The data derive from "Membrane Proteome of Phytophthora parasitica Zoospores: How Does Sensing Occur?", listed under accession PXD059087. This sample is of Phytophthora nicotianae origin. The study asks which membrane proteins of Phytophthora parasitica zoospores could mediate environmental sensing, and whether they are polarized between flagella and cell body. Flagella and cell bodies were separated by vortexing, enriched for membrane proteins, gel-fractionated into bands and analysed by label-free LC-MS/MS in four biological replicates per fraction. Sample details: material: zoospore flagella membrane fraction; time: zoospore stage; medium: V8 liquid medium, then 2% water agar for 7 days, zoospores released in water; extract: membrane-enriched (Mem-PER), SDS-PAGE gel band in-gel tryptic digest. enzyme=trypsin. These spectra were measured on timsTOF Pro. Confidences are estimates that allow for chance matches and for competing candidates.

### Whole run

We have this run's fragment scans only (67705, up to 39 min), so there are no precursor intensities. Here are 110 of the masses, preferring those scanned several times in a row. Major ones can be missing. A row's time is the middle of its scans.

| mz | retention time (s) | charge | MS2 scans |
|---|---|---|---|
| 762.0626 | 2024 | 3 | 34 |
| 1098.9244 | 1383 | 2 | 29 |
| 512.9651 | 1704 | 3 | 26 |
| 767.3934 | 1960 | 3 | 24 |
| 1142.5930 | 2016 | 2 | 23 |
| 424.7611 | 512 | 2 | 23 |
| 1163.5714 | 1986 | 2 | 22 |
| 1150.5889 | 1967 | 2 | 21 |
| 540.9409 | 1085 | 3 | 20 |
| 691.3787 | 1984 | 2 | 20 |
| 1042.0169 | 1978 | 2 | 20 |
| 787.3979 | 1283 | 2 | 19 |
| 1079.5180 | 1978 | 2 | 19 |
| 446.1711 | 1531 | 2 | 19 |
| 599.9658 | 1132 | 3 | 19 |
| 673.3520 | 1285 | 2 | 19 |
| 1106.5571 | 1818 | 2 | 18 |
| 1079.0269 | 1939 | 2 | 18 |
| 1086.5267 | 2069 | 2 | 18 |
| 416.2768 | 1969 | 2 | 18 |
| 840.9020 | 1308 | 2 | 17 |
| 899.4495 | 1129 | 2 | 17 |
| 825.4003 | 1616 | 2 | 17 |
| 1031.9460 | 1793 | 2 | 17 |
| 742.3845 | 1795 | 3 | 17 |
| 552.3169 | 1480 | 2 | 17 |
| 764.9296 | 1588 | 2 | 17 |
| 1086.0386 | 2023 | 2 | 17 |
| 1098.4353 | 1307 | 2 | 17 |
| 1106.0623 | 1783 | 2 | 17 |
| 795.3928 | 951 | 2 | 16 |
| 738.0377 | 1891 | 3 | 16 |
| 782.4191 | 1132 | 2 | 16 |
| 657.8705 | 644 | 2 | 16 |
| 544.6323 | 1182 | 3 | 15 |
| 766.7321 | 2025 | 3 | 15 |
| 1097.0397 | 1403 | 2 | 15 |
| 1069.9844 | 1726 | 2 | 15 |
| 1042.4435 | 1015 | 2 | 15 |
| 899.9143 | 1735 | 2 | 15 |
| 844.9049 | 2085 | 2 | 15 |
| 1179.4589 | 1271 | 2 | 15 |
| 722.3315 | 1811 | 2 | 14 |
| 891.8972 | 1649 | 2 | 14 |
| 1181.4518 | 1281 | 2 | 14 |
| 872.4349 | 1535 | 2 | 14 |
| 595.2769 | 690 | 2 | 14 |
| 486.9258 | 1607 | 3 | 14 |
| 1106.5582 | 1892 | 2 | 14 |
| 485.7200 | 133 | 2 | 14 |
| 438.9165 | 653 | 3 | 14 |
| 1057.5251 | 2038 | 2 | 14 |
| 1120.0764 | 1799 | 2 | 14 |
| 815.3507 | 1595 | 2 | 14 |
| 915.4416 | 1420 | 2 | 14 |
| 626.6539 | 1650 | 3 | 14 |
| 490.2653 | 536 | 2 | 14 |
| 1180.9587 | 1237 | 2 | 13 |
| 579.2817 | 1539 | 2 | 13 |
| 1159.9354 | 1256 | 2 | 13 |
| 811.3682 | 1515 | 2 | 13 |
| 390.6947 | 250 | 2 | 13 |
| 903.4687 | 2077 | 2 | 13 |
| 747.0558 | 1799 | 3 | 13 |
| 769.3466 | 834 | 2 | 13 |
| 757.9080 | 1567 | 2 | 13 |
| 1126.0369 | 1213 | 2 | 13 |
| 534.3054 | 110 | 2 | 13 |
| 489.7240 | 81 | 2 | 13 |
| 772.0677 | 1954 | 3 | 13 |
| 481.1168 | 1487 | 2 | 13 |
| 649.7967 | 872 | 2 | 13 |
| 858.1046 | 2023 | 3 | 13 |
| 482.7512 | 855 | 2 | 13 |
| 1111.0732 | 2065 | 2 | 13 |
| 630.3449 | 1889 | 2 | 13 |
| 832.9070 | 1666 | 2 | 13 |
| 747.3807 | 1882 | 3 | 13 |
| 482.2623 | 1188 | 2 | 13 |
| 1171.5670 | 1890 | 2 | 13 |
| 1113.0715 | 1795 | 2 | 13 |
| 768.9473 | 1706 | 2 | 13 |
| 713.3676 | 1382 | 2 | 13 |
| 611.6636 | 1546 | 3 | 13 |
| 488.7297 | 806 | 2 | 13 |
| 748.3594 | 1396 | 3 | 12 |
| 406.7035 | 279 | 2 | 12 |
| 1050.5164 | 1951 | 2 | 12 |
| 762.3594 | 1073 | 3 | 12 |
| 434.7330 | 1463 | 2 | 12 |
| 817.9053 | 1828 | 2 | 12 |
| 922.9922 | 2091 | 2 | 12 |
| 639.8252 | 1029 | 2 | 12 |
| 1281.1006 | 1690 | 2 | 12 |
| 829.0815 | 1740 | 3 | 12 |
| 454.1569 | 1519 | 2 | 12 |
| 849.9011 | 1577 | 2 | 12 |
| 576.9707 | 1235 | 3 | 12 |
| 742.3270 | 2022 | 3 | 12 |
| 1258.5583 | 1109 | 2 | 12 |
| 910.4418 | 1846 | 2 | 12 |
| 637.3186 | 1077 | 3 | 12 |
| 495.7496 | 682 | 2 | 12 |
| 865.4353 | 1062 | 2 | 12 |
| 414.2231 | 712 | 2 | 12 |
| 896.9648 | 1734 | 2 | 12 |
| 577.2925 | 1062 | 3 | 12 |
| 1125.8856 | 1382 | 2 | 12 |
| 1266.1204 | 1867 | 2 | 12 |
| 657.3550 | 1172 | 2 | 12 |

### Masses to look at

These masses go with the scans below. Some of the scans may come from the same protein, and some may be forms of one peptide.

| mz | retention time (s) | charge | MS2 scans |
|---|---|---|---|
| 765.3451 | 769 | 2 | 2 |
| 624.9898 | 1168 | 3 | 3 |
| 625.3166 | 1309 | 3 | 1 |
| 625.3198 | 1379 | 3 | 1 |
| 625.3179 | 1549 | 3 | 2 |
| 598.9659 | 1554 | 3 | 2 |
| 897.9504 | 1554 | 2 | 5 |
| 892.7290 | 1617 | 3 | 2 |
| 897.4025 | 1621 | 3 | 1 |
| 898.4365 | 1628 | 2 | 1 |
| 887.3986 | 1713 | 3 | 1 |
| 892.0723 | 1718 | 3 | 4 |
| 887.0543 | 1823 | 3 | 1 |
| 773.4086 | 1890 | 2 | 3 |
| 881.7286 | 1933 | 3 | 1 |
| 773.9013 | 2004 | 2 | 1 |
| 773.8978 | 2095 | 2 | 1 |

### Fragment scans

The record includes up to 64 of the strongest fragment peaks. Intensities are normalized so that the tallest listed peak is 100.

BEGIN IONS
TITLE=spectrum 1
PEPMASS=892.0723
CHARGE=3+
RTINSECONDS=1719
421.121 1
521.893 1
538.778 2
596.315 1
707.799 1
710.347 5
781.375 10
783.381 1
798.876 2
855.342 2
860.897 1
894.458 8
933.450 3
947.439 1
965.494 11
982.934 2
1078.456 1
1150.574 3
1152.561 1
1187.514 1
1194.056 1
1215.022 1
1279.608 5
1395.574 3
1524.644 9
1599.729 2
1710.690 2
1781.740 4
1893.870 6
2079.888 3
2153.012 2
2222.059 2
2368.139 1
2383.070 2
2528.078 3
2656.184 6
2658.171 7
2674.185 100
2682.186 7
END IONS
Top hit: unidentified

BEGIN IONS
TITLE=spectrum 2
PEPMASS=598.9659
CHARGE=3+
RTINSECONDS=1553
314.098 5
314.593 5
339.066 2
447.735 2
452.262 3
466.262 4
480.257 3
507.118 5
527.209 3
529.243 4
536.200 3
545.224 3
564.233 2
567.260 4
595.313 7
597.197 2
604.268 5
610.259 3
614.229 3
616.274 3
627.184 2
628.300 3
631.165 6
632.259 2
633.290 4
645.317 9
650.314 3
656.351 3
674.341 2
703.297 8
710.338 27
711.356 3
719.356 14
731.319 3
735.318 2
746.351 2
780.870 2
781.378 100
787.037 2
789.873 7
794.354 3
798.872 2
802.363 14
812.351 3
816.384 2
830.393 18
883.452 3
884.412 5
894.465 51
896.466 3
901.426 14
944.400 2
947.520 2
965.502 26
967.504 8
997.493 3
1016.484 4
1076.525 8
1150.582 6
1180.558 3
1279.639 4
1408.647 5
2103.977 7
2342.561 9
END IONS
Top hit: VVSTEEGQALADEYGVK [99%]
Peak identities:
* 466.262 = y4
* 595.313 = y5
* 710.338 = y6
* 781.378 = y7
* 894.465 = y8
* 447.735 = y8^2
* 965.502 = y9
* 1150.582 = y11
* 1279.639 = y12
* 1408.647 = y13
* 798.872 = y15^2
* 645.317 = b6
* 830.393 = b8
* 901.426 = b9
* 1076.525 = y10-NH3
* 746.351 = y14-H2O^2
* 789.873 = y15-H2O^2
* 884.412 = b9-NH3
* 997.493 = b10-NH3

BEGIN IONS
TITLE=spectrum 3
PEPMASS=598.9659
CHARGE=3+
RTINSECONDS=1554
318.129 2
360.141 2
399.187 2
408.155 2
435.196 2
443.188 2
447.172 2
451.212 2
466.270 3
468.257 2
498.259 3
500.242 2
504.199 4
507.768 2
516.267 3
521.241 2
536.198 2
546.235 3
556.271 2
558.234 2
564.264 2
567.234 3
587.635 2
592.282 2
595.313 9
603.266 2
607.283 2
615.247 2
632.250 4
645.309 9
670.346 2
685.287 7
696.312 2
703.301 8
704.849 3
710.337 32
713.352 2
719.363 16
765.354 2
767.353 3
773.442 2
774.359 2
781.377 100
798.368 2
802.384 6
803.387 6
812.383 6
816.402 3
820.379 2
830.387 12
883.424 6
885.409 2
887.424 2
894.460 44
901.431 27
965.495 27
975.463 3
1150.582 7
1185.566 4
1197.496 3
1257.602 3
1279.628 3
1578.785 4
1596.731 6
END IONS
The same precursor as scan 2 and at about the same time. Recurring here: that scan's y4, y5, y6, y7, y8, y9, y11 and y12.
Top hit: VVSTEEGQALADEYGVK [99%]
Peak identities:
* 466.270 = y4
* 595.313 = y5
* 710.337 = y6
* 781.377 = y7
* 894.460 = y8
* 965.495 = y9
* 1150.582 = y11
* 1279.628 = y12
* 1596.731 = y15
* 516.267 = b5
* 645.309 = b6
* 830.387 = b8
* 901.431 = b9
* 696.312 = y13-NH3^2
* 498.259 = b5-H2O
* 812.383 = b8-H2O
* 883.424 = b9-H2O
* 318.129 = internal STE
* 360.141 = internal TEE
* 447.172 = internal STEE

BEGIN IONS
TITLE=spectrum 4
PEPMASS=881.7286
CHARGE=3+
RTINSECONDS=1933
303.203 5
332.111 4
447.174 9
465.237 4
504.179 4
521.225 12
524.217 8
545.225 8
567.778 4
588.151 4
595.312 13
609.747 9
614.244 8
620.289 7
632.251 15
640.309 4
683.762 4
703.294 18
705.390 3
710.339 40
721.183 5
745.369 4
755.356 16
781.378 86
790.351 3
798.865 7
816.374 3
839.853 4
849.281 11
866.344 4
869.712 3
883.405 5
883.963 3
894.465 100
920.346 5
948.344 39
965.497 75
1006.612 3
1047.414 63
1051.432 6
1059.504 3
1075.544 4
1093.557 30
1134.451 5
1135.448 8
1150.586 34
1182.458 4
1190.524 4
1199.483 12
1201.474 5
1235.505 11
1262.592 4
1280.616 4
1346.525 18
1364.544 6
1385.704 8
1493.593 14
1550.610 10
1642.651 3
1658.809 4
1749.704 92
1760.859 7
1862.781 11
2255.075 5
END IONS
Against scan 2, the neutral mass is about 848.29 Da heavier. The peaks in common include scan 2's y5, y6, y7, y8, y9, y11 and y15^2. Moved by the same mass: scan 2's b6 to 1493.593 (b13 here), b9 to 1749.704 (b16 here).
Top hit: C[+39.9949]DMTDDKVVSTEEGQALADEYGVK [65%] / none of these [35%]
Peak identities:
* 303.203 = y3
* 595.312 = y5
* 710.339 = y6
* 781.378 = y7
* 894.465 = y8
* 965.497 = y9
* 1093.557 = y10
* 1150.586 = y11
* 640.309 = y12^2
* 755.356 = y14^2
* 798.865 = y15^2
* 721.183 = b6
* 849.281 = b7
* 948.344 = b8
* 1047.414 = b9
* 524.217 = b9^2
* 1134.451 = b10
* 1235.505 = b11
* 1364.544 = b12
* 1493.593 = b13
* 1550.610 = b14
* 839.853 = b15^2
* 1749.704 = b16
* 1862.781 = b17
* 1199.483 = b22^2
* 1075.544 = y10-H2O
* 1262.592 = y12-NH3
* 790.351 = y15-NH3^2
* 588.151 = b5-H2O
* 609.747 = b11-NH3^2
* 1346.525 = b12-H2O
* 866.344 = b16-H2O^2
* 332.111 = internal TDD
* 447.174 = internal STEE

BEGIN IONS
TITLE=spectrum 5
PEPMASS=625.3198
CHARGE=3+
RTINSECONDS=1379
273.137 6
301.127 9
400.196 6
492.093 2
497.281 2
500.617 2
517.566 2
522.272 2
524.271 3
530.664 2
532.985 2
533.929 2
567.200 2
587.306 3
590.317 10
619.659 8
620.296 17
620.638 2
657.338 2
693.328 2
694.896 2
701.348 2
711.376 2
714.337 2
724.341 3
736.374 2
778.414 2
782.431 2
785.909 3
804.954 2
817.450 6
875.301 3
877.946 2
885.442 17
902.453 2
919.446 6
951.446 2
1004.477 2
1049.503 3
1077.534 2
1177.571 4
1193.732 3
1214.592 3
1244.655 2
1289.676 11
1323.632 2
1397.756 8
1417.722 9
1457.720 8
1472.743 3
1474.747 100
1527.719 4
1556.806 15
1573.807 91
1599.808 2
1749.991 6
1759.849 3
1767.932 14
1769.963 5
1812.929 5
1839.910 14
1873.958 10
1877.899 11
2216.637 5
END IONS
Top hit: NWVGQIQ[+0.9840]QHADVHVNK [75%] / NWVGQ[+0.9840]IQQHADVHVNK [15%]
Too few site-determining ions to place the modification firmly.
Peak identities for the first candidate:
* 497.281 = y4
* 711.376 = y6
* 782.431 = y7
* 524.271 = y9^2
* 1289.676 = y11
* 1417.722 = y12
* 1474.747 = y13
* 1573.807 = y14
* 301.127 = b2
* 400.196 = b3
* 902.453 = y8-NH3
* 1457.720 = y13-NH3
* 1556.806 = y14-NH3
* 778.414 = y14-H2O^2
* 273.137 = a2

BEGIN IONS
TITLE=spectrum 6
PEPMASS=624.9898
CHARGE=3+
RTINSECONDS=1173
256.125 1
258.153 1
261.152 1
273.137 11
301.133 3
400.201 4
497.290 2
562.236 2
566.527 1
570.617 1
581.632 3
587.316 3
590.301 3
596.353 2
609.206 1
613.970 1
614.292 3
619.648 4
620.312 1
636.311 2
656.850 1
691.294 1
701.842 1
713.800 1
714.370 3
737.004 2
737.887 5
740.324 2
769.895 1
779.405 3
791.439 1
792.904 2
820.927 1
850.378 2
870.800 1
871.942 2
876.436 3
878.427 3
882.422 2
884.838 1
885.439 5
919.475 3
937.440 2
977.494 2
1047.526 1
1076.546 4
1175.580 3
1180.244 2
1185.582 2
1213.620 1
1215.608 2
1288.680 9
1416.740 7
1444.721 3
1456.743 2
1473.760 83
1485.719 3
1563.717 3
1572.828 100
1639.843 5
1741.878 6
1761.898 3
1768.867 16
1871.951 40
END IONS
Top hit: NWVGQIQQHADVHVNK [99%]
Peak identities:
* 261.152 = y2
* 497.290 = y4
* 596.353 = y5
* 919.475 = y8
* 1047.526 = y9
* 1175.580 = y10
* 1288.680 = y11
* 1416.740 = y12
* 1473.760 = y13
* 1572.828 = y14
* 301.133 = b2
* 400.201 = b3
* 1456.743 = y13-NH3
* 1741.878 = y15-NH3
* 937.440 = b8-NH3
* 273.137 = a2

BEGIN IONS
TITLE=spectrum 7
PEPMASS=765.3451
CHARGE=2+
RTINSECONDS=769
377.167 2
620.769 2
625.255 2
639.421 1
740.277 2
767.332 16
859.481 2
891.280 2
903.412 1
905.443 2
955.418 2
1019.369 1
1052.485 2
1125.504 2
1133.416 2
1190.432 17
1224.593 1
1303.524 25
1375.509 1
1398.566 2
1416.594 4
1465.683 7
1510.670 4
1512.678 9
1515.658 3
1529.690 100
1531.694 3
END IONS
Top hit: ILIGNKC[+47.9847]DM[+15.9949]TDDK [90%]
Peak identities:
* 377.167 = y3
* 625.255 = y5
* 740.277 = y6
* 891.280 = y7
* 1019.369 = y8
* 1133.416 = y9
* 1190.432 = y10
* 1303.524 = y11
* 1416.594 = y12
* 639.421 = b6
* 905.443 = b8
* 1052.485 = b9
* 1398.566 = y12-H2O
* 1529.690 = precursor

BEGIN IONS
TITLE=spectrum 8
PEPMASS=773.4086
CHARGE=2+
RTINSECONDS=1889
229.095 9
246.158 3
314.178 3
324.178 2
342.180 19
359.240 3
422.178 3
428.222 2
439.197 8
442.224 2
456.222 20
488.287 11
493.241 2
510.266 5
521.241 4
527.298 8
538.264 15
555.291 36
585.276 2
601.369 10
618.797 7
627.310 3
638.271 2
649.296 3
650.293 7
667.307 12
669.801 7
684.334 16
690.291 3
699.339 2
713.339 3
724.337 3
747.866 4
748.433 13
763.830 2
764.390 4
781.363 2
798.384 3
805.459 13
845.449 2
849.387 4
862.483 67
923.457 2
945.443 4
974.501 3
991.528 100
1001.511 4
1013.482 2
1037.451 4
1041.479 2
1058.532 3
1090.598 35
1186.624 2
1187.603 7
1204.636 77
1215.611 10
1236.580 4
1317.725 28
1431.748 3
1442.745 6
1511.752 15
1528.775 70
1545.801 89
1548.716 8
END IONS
Top hit: NNINVEGGFIEIAR [99%]
Peak identities:
* 246.158 = y2
* 359.240 = y3
* 488.287 = y4
* 601.369 = y5
* 748.433 = y6
* 805.459 = y7
* 862.483 = y8
* 991.528 = y9
* 1090.598 = y10
* 1204.636 = y11
* 1317.725 = y12
* 1431.748 = y13
* 229.095 = b2
* 342.180 = b3
* 456.222 = b4
* 555.291 = b5
* 684.334 = b6
* 798.384 = b8
* 945.443 = b9
* 1058.532 = b10
* 845.449 = y8-NH3
* 974.501 = y9-NH3
* 1186.624 = y11-H2O
* 1187.603 = y11-NH3
* 439.197 = b4-NH3
* 538.264 = b5-NH3
* 667.307 = b6-NH3
* 724.337 = b7-NH3
* 781.363 = b8-NH3
* 314.178 = a3
* 527.298 = a5
* 764.390 = precursor-H2O^2
* 1545.801 = precursor

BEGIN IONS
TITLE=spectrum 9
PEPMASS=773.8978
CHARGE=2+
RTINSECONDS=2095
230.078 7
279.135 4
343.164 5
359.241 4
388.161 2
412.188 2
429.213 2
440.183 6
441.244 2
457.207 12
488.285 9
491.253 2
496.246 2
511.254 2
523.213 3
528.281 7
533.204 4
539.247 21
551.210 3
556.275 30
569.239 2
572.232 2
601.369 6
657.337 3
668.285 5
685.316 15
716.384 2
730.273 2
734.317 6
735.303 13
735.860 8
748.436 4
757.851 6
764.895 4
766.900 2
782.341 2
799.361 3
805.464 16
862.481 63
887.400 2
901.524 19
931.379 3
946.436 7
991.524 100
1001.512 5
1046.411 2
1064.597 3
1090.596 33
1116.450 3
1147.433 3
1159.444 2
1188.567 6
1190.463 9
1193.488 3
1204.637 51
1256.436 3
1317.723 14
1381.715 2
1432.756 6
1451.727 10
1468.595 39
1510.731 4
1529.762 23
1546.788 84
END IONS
Compared with scan 8, the neutral mass is about 0.98 Da heavier. The peaks in common include that scan's y5, y6, y7, y8, y9, y10, y11 and y12. Shifted by that mass: that scan's b2 to 230.078, b3 to 343.164, b4 to 457.207, b5 to 556.275, b6 to 685.316.
Top hit: NN[+0.9840]INVEGGFIEIAR [85%] / N[+0.9840]NINVEGGFIEIAR [10%]
Too few site-determining ions to place the modification firmly.
Peak identities for the first candidate:
* 359.241 = y3
* 488.285 = y4
* 601.369 = y5
* 748.436 = y6
* 805.464 = y7
* 862.481 = y8
* 991.524 = y9
* 1090.596 = y10
* 1204.637 = y11
* 1317.723 = y12
* 1432.756 = y13
* 230.078 = b2
* 343.164 = b3
* 457.207 = b4
* 556.275 = b5
* 685.316 = b6
* 799.361 = b8
* 946.436 = b9
* 1188.567 = b11
* 440.183 = b4-NH3
* 539.247 = b5-NH3
* 668.285 = b6-NH3
* 782.341 = b8-NH3
* 429.213 = a4
* 528.281 = a5
* 764.895 = precursor-H2O^2
* 1546.788 = precursor

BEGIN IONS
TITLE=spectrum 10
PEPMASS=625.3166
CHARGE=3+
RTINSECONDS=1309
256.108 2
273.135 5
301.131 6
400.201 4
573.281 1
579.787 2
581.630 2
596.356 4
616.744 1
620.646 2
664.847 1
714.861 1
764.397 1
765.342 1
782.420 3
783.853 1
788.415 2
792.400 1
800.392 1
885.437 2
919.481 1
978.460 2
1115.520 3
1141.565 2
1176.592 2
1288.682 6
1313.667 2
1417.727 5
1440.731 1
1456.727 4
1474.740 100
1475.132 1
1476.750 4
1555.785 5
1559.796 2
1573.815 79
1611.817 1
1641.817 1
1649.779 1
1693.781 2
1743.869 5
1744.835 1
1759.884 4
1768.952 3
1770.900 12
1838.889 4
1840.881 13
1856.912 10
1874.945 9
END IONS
Against scan 6, this peptide measures about 0.98 Da heavier. Shared peaks include scan 6's b2, b3, y5, y8 and y11. Moved by the same mass: scan 6's y12 to 1417.727, y13 to 1474.740, y14 to 1573.815.
Top hit: NWVGQ[+0.9840]IQQHADVHVNK [70%] / NWVGQIQ[+0.9840]QHADVHVNK [15%] / NWVGQIQQ[+0.9840]HADVHVNK [10%]
Too few site-determining ions to place the modification firmly.
Peak identities for the first candidate:
* 596.356 = y5
* 782.420 = y7
* 919.481 = y8
* 1288.682 = y11
* 1417.727 = y12
* 1474.740 = y13
* 1573.815 = y14
* 1759.884 = y15
* 301.131 = b2
* 400.201 = b3
* 579.787 = y10-NH3^2
* 1456.727 = y13-H2O
* 573.281 = b10-H2O^2
* 273.135 = a2

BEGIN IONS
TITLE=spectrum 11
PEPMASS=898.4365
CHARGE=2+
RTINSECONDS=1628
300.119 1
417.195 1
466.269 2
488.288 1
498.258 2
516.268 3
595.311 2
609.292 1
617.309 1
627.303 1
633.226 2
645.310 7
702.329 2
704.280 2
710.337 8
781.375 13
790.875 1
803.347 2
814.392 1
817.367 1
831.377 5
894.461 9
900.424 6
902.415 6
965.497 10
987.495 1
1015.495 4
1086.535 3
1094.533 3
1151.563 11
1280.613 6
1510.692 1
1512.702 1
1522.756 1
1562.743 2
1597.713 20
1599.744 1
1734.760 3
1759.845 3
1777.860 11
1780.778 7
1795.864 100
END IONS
Against scan 2, this peptide measures about 0.98 Da heavier. Recurring here: that scan's b6, y4, y5, y6, y7, y8 and y9. Moved by the same mass: that scan's b8 to 831.377, b9 to 902.415, y11 to 1151.563, y12 to 1280.613.
Top hit: VVSTEEGQ[+0.9840]ALADEYGVK [99%]
Peak identities:
* 466.269 = y4
* 595.311 = y5
* 710.337 = y6
* 781.375 = y7
* 894.461 = y8
* 965.497 = y9
* 1094.533 = y10
* 1151.563 = y11
* 1280.613 = y12
* 1510.692 = y14
* 1597.713 = y15
* 516.268 = b5
* 645.310 = b6
* 702.329 = b7
* 831.377 = b8
* 902.415 = b9
* 1015.495 = b10
* 1086.535 = b11
* 498.258 = b5-H2O
* 627.303 = b6-H2O
* 1795.864 = precursor

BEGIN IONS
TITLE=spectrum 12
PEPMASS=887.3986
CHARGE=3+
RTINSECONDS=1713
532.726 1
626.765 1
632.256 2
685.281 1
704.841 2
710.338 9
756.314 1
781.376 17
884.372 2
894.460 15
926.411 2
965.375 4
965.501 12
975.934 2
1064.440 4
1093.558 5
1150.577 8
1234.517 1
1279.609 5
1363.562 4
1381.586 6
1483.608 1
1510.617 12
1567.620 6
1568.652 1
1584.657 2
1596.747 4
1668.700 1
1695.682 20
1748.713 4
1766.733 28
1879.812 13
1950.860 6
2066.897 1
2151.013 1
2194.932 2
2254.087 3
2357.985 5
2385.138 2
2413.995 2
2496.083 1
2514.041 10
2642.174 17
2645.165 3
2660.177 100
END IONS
Against scan 2, this peptide measures about 865.30 Da heavier. Shared peaks include scan 2's y6, y7, y8, y9 and y11. Shifted by that mass: scan 2's b6 to 1510.617 (b13 here), b8 to 1695.682 (b15 here), b9 to 1766.733 (b16 here).
Top hit: C[+57.0215]DMTDDKVVSTEEGQALADEYGVK [99%]
Peak identities:
* 710.338 = y6
* 781.376 = y7
* 894.460 = y8
* 965.501 = y9
* 1093.558 = y10
* 1150.577 = y11
* 1279.609 = y12
* 704.841 = y13^2
* 1596.747 = y15
* 2254.087 = y21
* 2385.138 = y22
* 965.375 = b8
* 1064.440 = b9
* 532.726 = b9^2
* 626.765 = b11^2
* 1381.586 = b12
* 1510.617 = b13
* 1567.620 = b14
* 1695.682 = b15
* 1766.733 = b16
* 1879.812 = b17
* 1950.860 = b18
* 975.934 = b18^2
* 2194.932 = b20
* 2357.985 = b21
* 2514.041 = b23
* 1234.517 = b11-H2O
* 1363.562 = b12-H2O
* 1748.713 = b16-H2O
* 2496.083 = b23-H2O
* 2660.177 = precursor

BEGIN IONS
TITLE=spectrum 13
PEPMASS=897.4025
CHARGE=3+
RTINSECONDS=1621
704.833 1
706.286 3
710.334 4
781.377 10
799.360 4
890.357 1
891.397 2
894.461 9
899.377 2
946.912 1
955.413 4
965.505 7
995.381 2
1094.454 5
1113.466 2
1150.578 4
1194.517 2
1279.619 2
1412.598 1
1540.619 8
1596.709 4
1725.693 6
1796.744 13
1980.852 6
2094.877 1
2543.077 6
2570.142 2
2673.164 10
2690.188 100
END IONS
Top hit: unassigned

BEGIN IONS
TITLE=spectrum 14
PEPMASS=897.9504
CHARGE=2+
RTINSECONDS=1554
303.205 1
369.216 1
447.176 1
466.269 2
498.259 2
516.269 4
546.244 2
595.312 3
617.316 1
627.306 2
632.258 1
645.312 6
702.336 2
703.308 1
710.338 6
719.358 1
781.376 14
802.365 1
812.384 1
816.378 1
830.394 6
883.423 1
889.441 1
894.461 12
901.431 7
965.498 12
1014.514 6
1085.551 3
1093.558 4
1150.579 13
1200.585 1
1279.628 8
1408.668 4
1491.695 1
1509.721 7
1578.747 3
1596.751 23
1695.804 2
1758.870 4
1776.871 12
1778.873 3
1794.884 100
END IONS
Same neutral mass as scan 2, in a different charge state and at about the same time. Recurring here: scan 2's y5, y6, y7, y8, y9, y11, y12 and y13.
Top hit: VVSTEEGQALADEYGVK [99%]
Peak identities:
* 303.205 = y3
* 466.269 = y4
* 595.312 = y5
* 710.338 = y6
* 781.376 = y7
* 894.461 = y8
* 965.498 = y9
* 1093.558 = y10
* 1150.579 = y11
* 1279.628 = y12
* 1408.668 = y13
* 1509.721 = y14
* 1596.751 = y15
* 1695.804 = y16
* 516.269 = b5
* 645.312 = b6
* 702.336 = b7
* 830.394 = b8
* 901.431 = b9
* 1014.514 = b10
* 1085.551 = b11
* 1200.585 = b12
* 1491.695 = y14-H2O
* 1578.747 = y15-H2O
* 369.216 = b4-H2O
* 498.259 = b5-H2O
* 627.306 = b6-H2O
* 812.384 = b8-H2O
* 883.423 = b9-H2O
* 617.316 = a6
* 889.441 = precursor-NH3^2
* 1794.884 = precursor
* 447.176 = internal STEE

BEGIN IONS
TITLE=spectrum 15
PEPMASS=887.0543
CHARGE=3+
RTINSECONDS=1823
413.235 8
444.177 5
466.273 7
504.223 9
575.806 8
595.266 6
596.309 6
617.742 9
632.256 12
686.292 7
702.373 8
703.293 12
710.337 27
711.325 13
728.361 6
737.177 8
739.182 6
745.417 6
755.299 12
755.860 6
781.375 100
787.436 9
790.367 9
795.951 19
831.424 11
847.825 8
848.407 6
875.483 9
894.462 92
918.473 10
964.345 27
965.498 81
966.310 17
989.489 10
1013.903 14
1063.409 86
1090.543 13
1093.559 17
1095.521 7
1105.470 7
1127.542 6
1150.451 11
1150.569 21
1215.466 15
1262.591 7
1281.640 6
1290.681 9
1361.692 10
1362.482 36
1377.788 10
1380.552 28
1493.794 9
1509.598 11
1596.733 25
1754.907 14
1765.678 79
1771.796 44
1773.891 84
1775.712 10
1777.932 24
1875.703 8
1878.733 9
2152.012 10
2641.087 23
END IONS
Compared with scan 12, this peptide measures about 1.03 Da lighter. The peaks in common include that scan's y6, y7, y8, y9, y10, y11 and y15. Shifted by that mass: that scan's b8 to 964.345, b9 to 1063.409, b12 to 1380.552, b13 to 1509.598, b16 to 1765.678.
Top hit: C[+39.9949]DM[+15.9949]TDDKVVSTEEGQALADEYGVK [70%] / none of these [30%]
Peak identities:
* 466.273 = y4
* 710.337 = y6
* 781.375 = y7
* 894.462 = y8
* 965.498 = y9
* 1093.559 = y10
* 1150.569 = y11
* 1596.733 = y15
* 848.407 = y16^2
* 1127.542 = y21^2
* 737.177 = b6
* 964.345 = b8
* 1063.409 = b9
* 1150.451 = b10
* 1380.552 = b12
* 1509.598 = b13
* 755.299 = b13^2
* 847.825 = b15^2
* 1765.678 = b16
* 1262.591 = y12-NH3
* 790.367 = y15-NH3^2
* 617.742 = b11-NH3^2
* 444.177 = internal EEGQ

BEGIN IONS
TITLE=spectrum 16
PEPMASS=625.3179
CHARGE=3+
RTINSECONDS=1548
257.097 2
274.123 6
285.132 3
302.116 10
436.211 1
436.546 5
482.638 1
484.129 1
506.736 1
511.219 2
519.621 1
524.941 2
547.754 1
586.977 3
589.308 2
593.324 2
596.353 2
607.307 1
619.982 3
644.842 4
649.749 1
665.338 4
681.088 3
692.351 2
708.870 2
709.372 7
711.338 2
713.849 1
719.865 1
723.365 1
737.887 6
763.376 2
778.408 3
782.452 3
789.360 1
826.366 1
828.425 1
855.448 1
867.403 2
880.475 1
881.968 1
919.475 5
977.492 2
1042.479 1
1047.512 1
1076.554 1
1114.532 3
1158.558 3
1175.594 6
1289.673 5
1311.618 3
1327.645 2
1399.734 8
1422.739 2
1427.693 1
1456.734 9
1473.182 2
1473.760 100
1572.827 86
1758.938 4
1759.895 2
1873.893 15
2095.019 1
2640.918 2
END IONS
Compared with scan 6, this peptide measures about 0.98 Da heavier. The peaks in common include that scan's y5, y8, y10, y13 and y14. Moved by the same mass: that scan's b2 to 302.116.
Top hit: N[+0.9840]WVGQIQQHADVHVNK [85%] / NWVGQ[+0.9840]IQQHADVHVNK [5%]
Too few site-determining ions to place the modification firmly.
Peak identities for the first candidate:
* 596.353 = y5
* 919.475 = y8
* 1175.594 = y10
* 644.842 = y11^2
* 708.870 = y12^2
* 1473.760 = y13
* 1572.827 = y14
* 586.977 = y15^3
* 302.116 = b2
* 1158.558 = y10-NH3
* 1456.734 = y13-NH3
* 778.408 = y14-NH3^2

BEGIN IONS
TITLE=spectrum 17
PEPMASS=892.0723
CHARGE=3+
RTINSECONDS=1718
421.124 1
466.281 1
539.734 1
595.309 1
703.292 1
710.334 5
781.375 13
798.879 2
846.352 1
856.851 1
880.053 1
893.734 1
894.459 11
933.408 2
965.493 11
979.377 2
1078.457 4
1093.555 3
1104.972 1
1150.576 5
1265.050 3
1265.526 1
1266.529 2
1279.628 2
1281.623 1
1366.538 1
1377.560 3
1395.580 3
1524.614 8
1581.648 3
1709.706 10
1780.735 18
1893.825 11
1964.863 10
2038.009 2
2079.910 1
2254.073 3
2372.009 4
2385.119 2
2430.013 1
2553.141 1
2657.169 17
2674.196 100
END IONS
Top hit: no peptide assigned

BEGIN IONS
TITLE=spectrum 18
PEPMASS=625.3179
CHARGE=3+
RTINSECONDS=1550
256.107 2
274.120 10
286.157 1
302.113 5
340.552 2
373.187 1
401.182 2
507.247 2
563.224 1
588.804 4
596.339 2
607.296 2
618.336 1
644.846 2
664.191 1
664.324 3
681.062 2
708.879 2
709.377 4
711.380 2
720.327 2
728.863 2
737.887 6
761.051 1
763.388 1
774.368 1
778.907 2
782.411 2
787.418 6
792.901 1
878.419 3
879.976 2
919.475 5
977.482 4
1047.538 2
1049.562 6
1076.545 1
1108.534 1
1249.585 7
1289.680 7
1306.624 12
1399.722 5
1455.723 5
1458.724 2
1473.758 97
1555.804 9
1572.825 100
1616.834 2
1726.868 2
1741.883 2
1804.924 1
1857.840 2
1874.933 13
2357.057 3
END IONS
The same precursor as scan 16 and at about the same time. Recurring here: scan 16's b2, y8, y11^2, y12^2, y13 and y14.
Top hit: N[+0.9840]WVGQIQQHADVHVNK [95%]
Peak identities:
* 711.380 = y6
* 782.411 = y7
* 919.475 = y8
* 1047.538 = y9
* 644.846 = y11^2
* 708.879 = y12^2
* 1473.758 = y13
* 1572.825 = y14
* 302.113 = b2
* 401.182 = b3
* 1399.722 = y12-NH3
* 728.863 = y13-NH3^2
* 1555.804 = y14-NH3
* 1741.883 = y15-NH3
* 274.120 = a2
* 373.187 = a3
* 286.157 = internal WV

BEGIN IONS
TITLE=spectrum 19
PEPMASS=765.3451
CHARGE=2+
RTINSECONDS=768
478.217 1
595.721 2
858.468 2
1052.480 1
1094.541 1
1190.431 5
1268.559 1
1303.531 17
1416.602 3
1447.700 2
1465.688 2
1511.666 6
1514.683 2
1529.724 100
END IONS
Top hit: ILIGNKC[+47.9847]DM[+15.9949]TDDK [35%] / none of these [65%]
Peak identities:
* 478.217 = y4
* 1190.431 = y10
* 595.721 = y10^2
* 1303.531 = y11
* 1416.602 = y12
* 1052.480 = b9
* 1268.559 = b11

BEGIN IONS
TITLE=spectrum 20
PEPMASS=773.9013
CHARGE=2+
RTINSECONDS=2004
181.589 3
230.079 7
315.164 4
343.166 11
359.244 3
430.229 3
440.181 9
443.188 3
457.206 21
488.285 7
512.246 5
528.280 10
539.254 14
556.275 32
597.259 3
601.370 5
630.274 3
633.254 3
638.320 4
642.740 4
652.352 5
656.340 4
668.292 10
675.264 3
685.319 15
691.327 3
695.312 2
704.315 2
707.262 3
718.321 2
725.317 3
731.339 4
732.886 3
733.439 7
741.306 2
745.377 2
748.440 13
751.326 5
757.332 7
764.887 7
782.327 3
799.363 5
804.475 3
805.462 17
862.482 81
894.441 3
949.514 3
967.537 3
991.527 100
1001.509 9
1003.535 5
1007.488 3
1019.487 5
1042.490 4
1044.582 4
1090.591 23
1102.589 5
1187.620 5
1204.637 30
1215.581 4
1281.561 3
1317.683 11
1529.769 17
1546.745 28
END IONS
The same precursor as scan 9, but 2 min earlier. The peaks in common include that scan's y4, y5, y6, y7, y8, y9, y10 and y11.
Top hit: NN[+0.9840]INVEGGFIEIAR [90%] / N[+0.9840]NINVEGGFIEIAR [5%]
Too few site-determining ions to place the modification firmly.
Peak identities for the first candidate:
* 359.244 = y3
* 488.285 = y4
* 601.370 = y5
* 748.440 = y6
* 805.462 = y7
* 862.482 = y8
* 991.527 = y9
* 1090.591 = y10
* 1204.637 = y11
* 230.079 = b2
* 343.166 = b3
* 457.206 = b4
* 556.275 = b5
* 685.319 = b6
* 799.363 = b8
* 1187.620 = y11-NH3
* 440.181 = b4-NH3
* 539.254 = b5-NH3
* 668.292 = b6-NH3
* 725.317 = b7-NH3
* 1042.490 = b10-NH3
* 528.280 = a5

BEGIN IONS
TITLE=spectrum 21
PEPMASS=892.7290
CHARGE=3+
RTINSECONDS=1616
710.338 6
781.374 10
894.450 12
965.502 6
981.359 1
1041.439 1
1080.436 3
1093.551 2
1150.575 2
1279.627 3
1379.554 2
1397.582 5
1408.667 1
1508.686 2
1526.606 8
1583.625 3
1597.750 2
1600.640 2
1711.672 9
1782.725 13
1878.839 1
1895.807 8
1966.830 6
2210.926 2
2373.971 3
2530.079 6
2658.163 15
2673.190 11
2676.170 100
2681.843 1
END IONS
Compared with scan 12, this peptide measures about 15.99 Da heavier. The peaks in common include that scan's y6, y7, y8, y9, y10, y11 and y12. Moved by the same mass: scan 12's b8 to 981.359, b9 to 1080.436, b12 to 1397.582, b13 to 1526.606, b14 to 1583.625.
Top hit: C[+57.0215]DM[+15.9949]TDDKVVSTEEGQALADEYGVK [99%]
Peak identities:
* 710.338 = y6
* 781.374 = y7
* 894.450 = y8
* 965.502 = y9
* 1093.551 = y10
* 1150.575 = y11
* 1279.627 = y12
* 1408.667 = y13
* 981.359 = b8
* 1080.436 = b9
* 1397.582 = b12
* 1526.606 = b13
* 1583.625 = b14
* 1711.672 = b15
* 1782.725 = b16
* 1895.807 = b17
* 1966.830 = b18
* 1041.439 = b19^2
* 2210.926 = b20
* 2373.971 = b21
* 2530.079 = b23
* 1379.554 = b12-H2O
* 2676.170 = precursor

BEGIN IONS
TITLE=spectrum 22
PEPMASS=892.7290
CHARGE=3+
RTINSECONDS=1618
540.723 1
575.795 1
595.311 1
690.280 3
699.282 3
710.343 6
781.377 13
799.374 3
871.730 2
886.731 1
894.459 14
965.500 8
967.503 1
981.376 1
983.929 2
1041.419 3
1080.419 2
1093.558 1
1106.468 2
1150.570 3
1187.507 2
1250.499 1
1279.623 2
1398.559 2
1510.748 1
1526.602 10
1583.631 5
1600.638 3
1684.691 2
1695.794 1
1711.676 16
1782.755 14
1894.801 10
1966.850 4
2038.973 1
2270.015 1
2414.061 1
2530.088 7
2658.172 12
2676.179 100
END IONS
The same precursor as scan 21 and at about the same time. The peaks in common include scan 21's b23, y6, y7, y8, y9, y10, y11 and y12.
Top hit: C[+57.0215]DM[+15.9949]TDDKVVSTEEGQALADEYGVK [99%]
Peak identities:
* 595.311 = y5
* 710.343 = y6
* 781.377 = y7
* 894.459 = y8
* 965.500 = y9
* 1093.558 = y10
* 1150.570 = y11
* 575.795 = y11^2
* 1279.623 = y12
* 1695.794 = y16
* 981.376 = b8
* 540.723 = b9^2
* 699.282 = b12^2
* 1526.602 = b13
* 1583.631 = b14
* 1711.676 = b15
* 1782.755 = b16
* 1966.850 = b18
* 983.929 = b18^2
* 1187.507 = b21^2
* 2530.088 = b23
* 1250.499 = b11-H2O
* 690.280 = b12-H2O^2
* 886.731 = precursor-H2O^3
* 2676.179 = precursor

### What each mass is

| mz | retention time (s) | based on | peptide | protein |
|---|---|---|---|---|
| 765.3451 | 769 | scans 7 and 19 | ILIGNKC[+47.9847]DM[+15.9949]TDDK | Ras-related protein Rab-1 (W2GLB2) |
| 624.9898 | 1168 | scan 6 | NWVGQIQQHADVHVNK | Ras-related protein Rab-1 (W2GLB2) |
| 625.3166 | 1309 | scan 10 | NWVGQ[+0.9840]IQQHADVHVNK (site uncertain) | Ras-related protein Rab-1 (W2GLB2) |
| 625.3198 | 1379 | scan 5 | NWVGQIQ[+0.9840]QHADVHVNK (site uncertain) | Ras-related protein Rab-1 (W2GLB2) |
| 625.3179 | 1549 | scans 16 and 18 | N[+0.9840]WVGQIQQHADVHVNK | Ras-related protein Rab-1 (W2GLB2) |
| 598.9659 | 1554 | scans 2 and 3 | VVSTEEGQALADEYGVK | Ras-related protein Rab-1 (W2GLB2) |
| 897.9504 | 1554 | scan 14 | VVSTEEGQALADEYGVK | Ras-related protein Rab-1 (W2GLB2) |
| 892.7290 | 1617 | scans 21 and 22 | C[+57.0215]DM[+15.9949]TDDKVVSTEEGQALADEYGVK | Ras-related protein Rab-1 (W2GLB2) |
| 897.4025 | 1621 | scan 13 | no label | - |
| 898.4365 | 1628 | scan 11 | VVSTEEGQ[+0.9840]ALADEYGVK | Ras-related protein Rab-1 (W2GLB2) |
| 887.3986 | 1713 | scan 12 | C[+57.0215]DMTDDKVVSTEEGQALADEYGVK | Ras-related protein Rab-1 (W2GLB2) |
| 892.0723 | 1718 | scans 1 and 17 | no label | - |
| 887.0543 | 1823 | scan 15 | C[+39.9949]DM[+15.9949]TDDKVVSTEEGQALADEYGVK (uncertain) | Ras-related protein Rab-1 (W2GLB2), if the peptide is right |
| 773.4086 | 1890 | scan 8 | NNINVEGGFIEIAR | Ras-related protein Rab-1 (W2GLB2) |
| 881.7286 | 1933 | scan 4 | C[+39.9949]DMTDDKVVSTEEGQALADEYGVK (uncertain) | Ras-related protein Rab-1 (W2GLB2), if the peptide is right |
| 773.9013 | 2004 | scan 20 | NN[+0.9840]INVEGGFIEIAR (site uncertain) | Ras-related protein Rab-1 (W2GLB2) |
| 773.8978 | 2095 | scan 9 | NN[+0.9840]INVEGGFIEIAR (site uncertain) | Ras-related protein Rab-1 (W2GLB2) |

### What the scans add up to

- Scans 2, 3, 5, 6, 7, 8, 9, 10, 11, 12, 14, 16, 18, 20, 21 and 22: 5 peptides of Ras-related protein Rab-1 (AM587_10017679, W2GLB2). These scans cover residues 104-149 and 157-170 of its 202 residues. Scans 4, 15 and 19 may belong here too.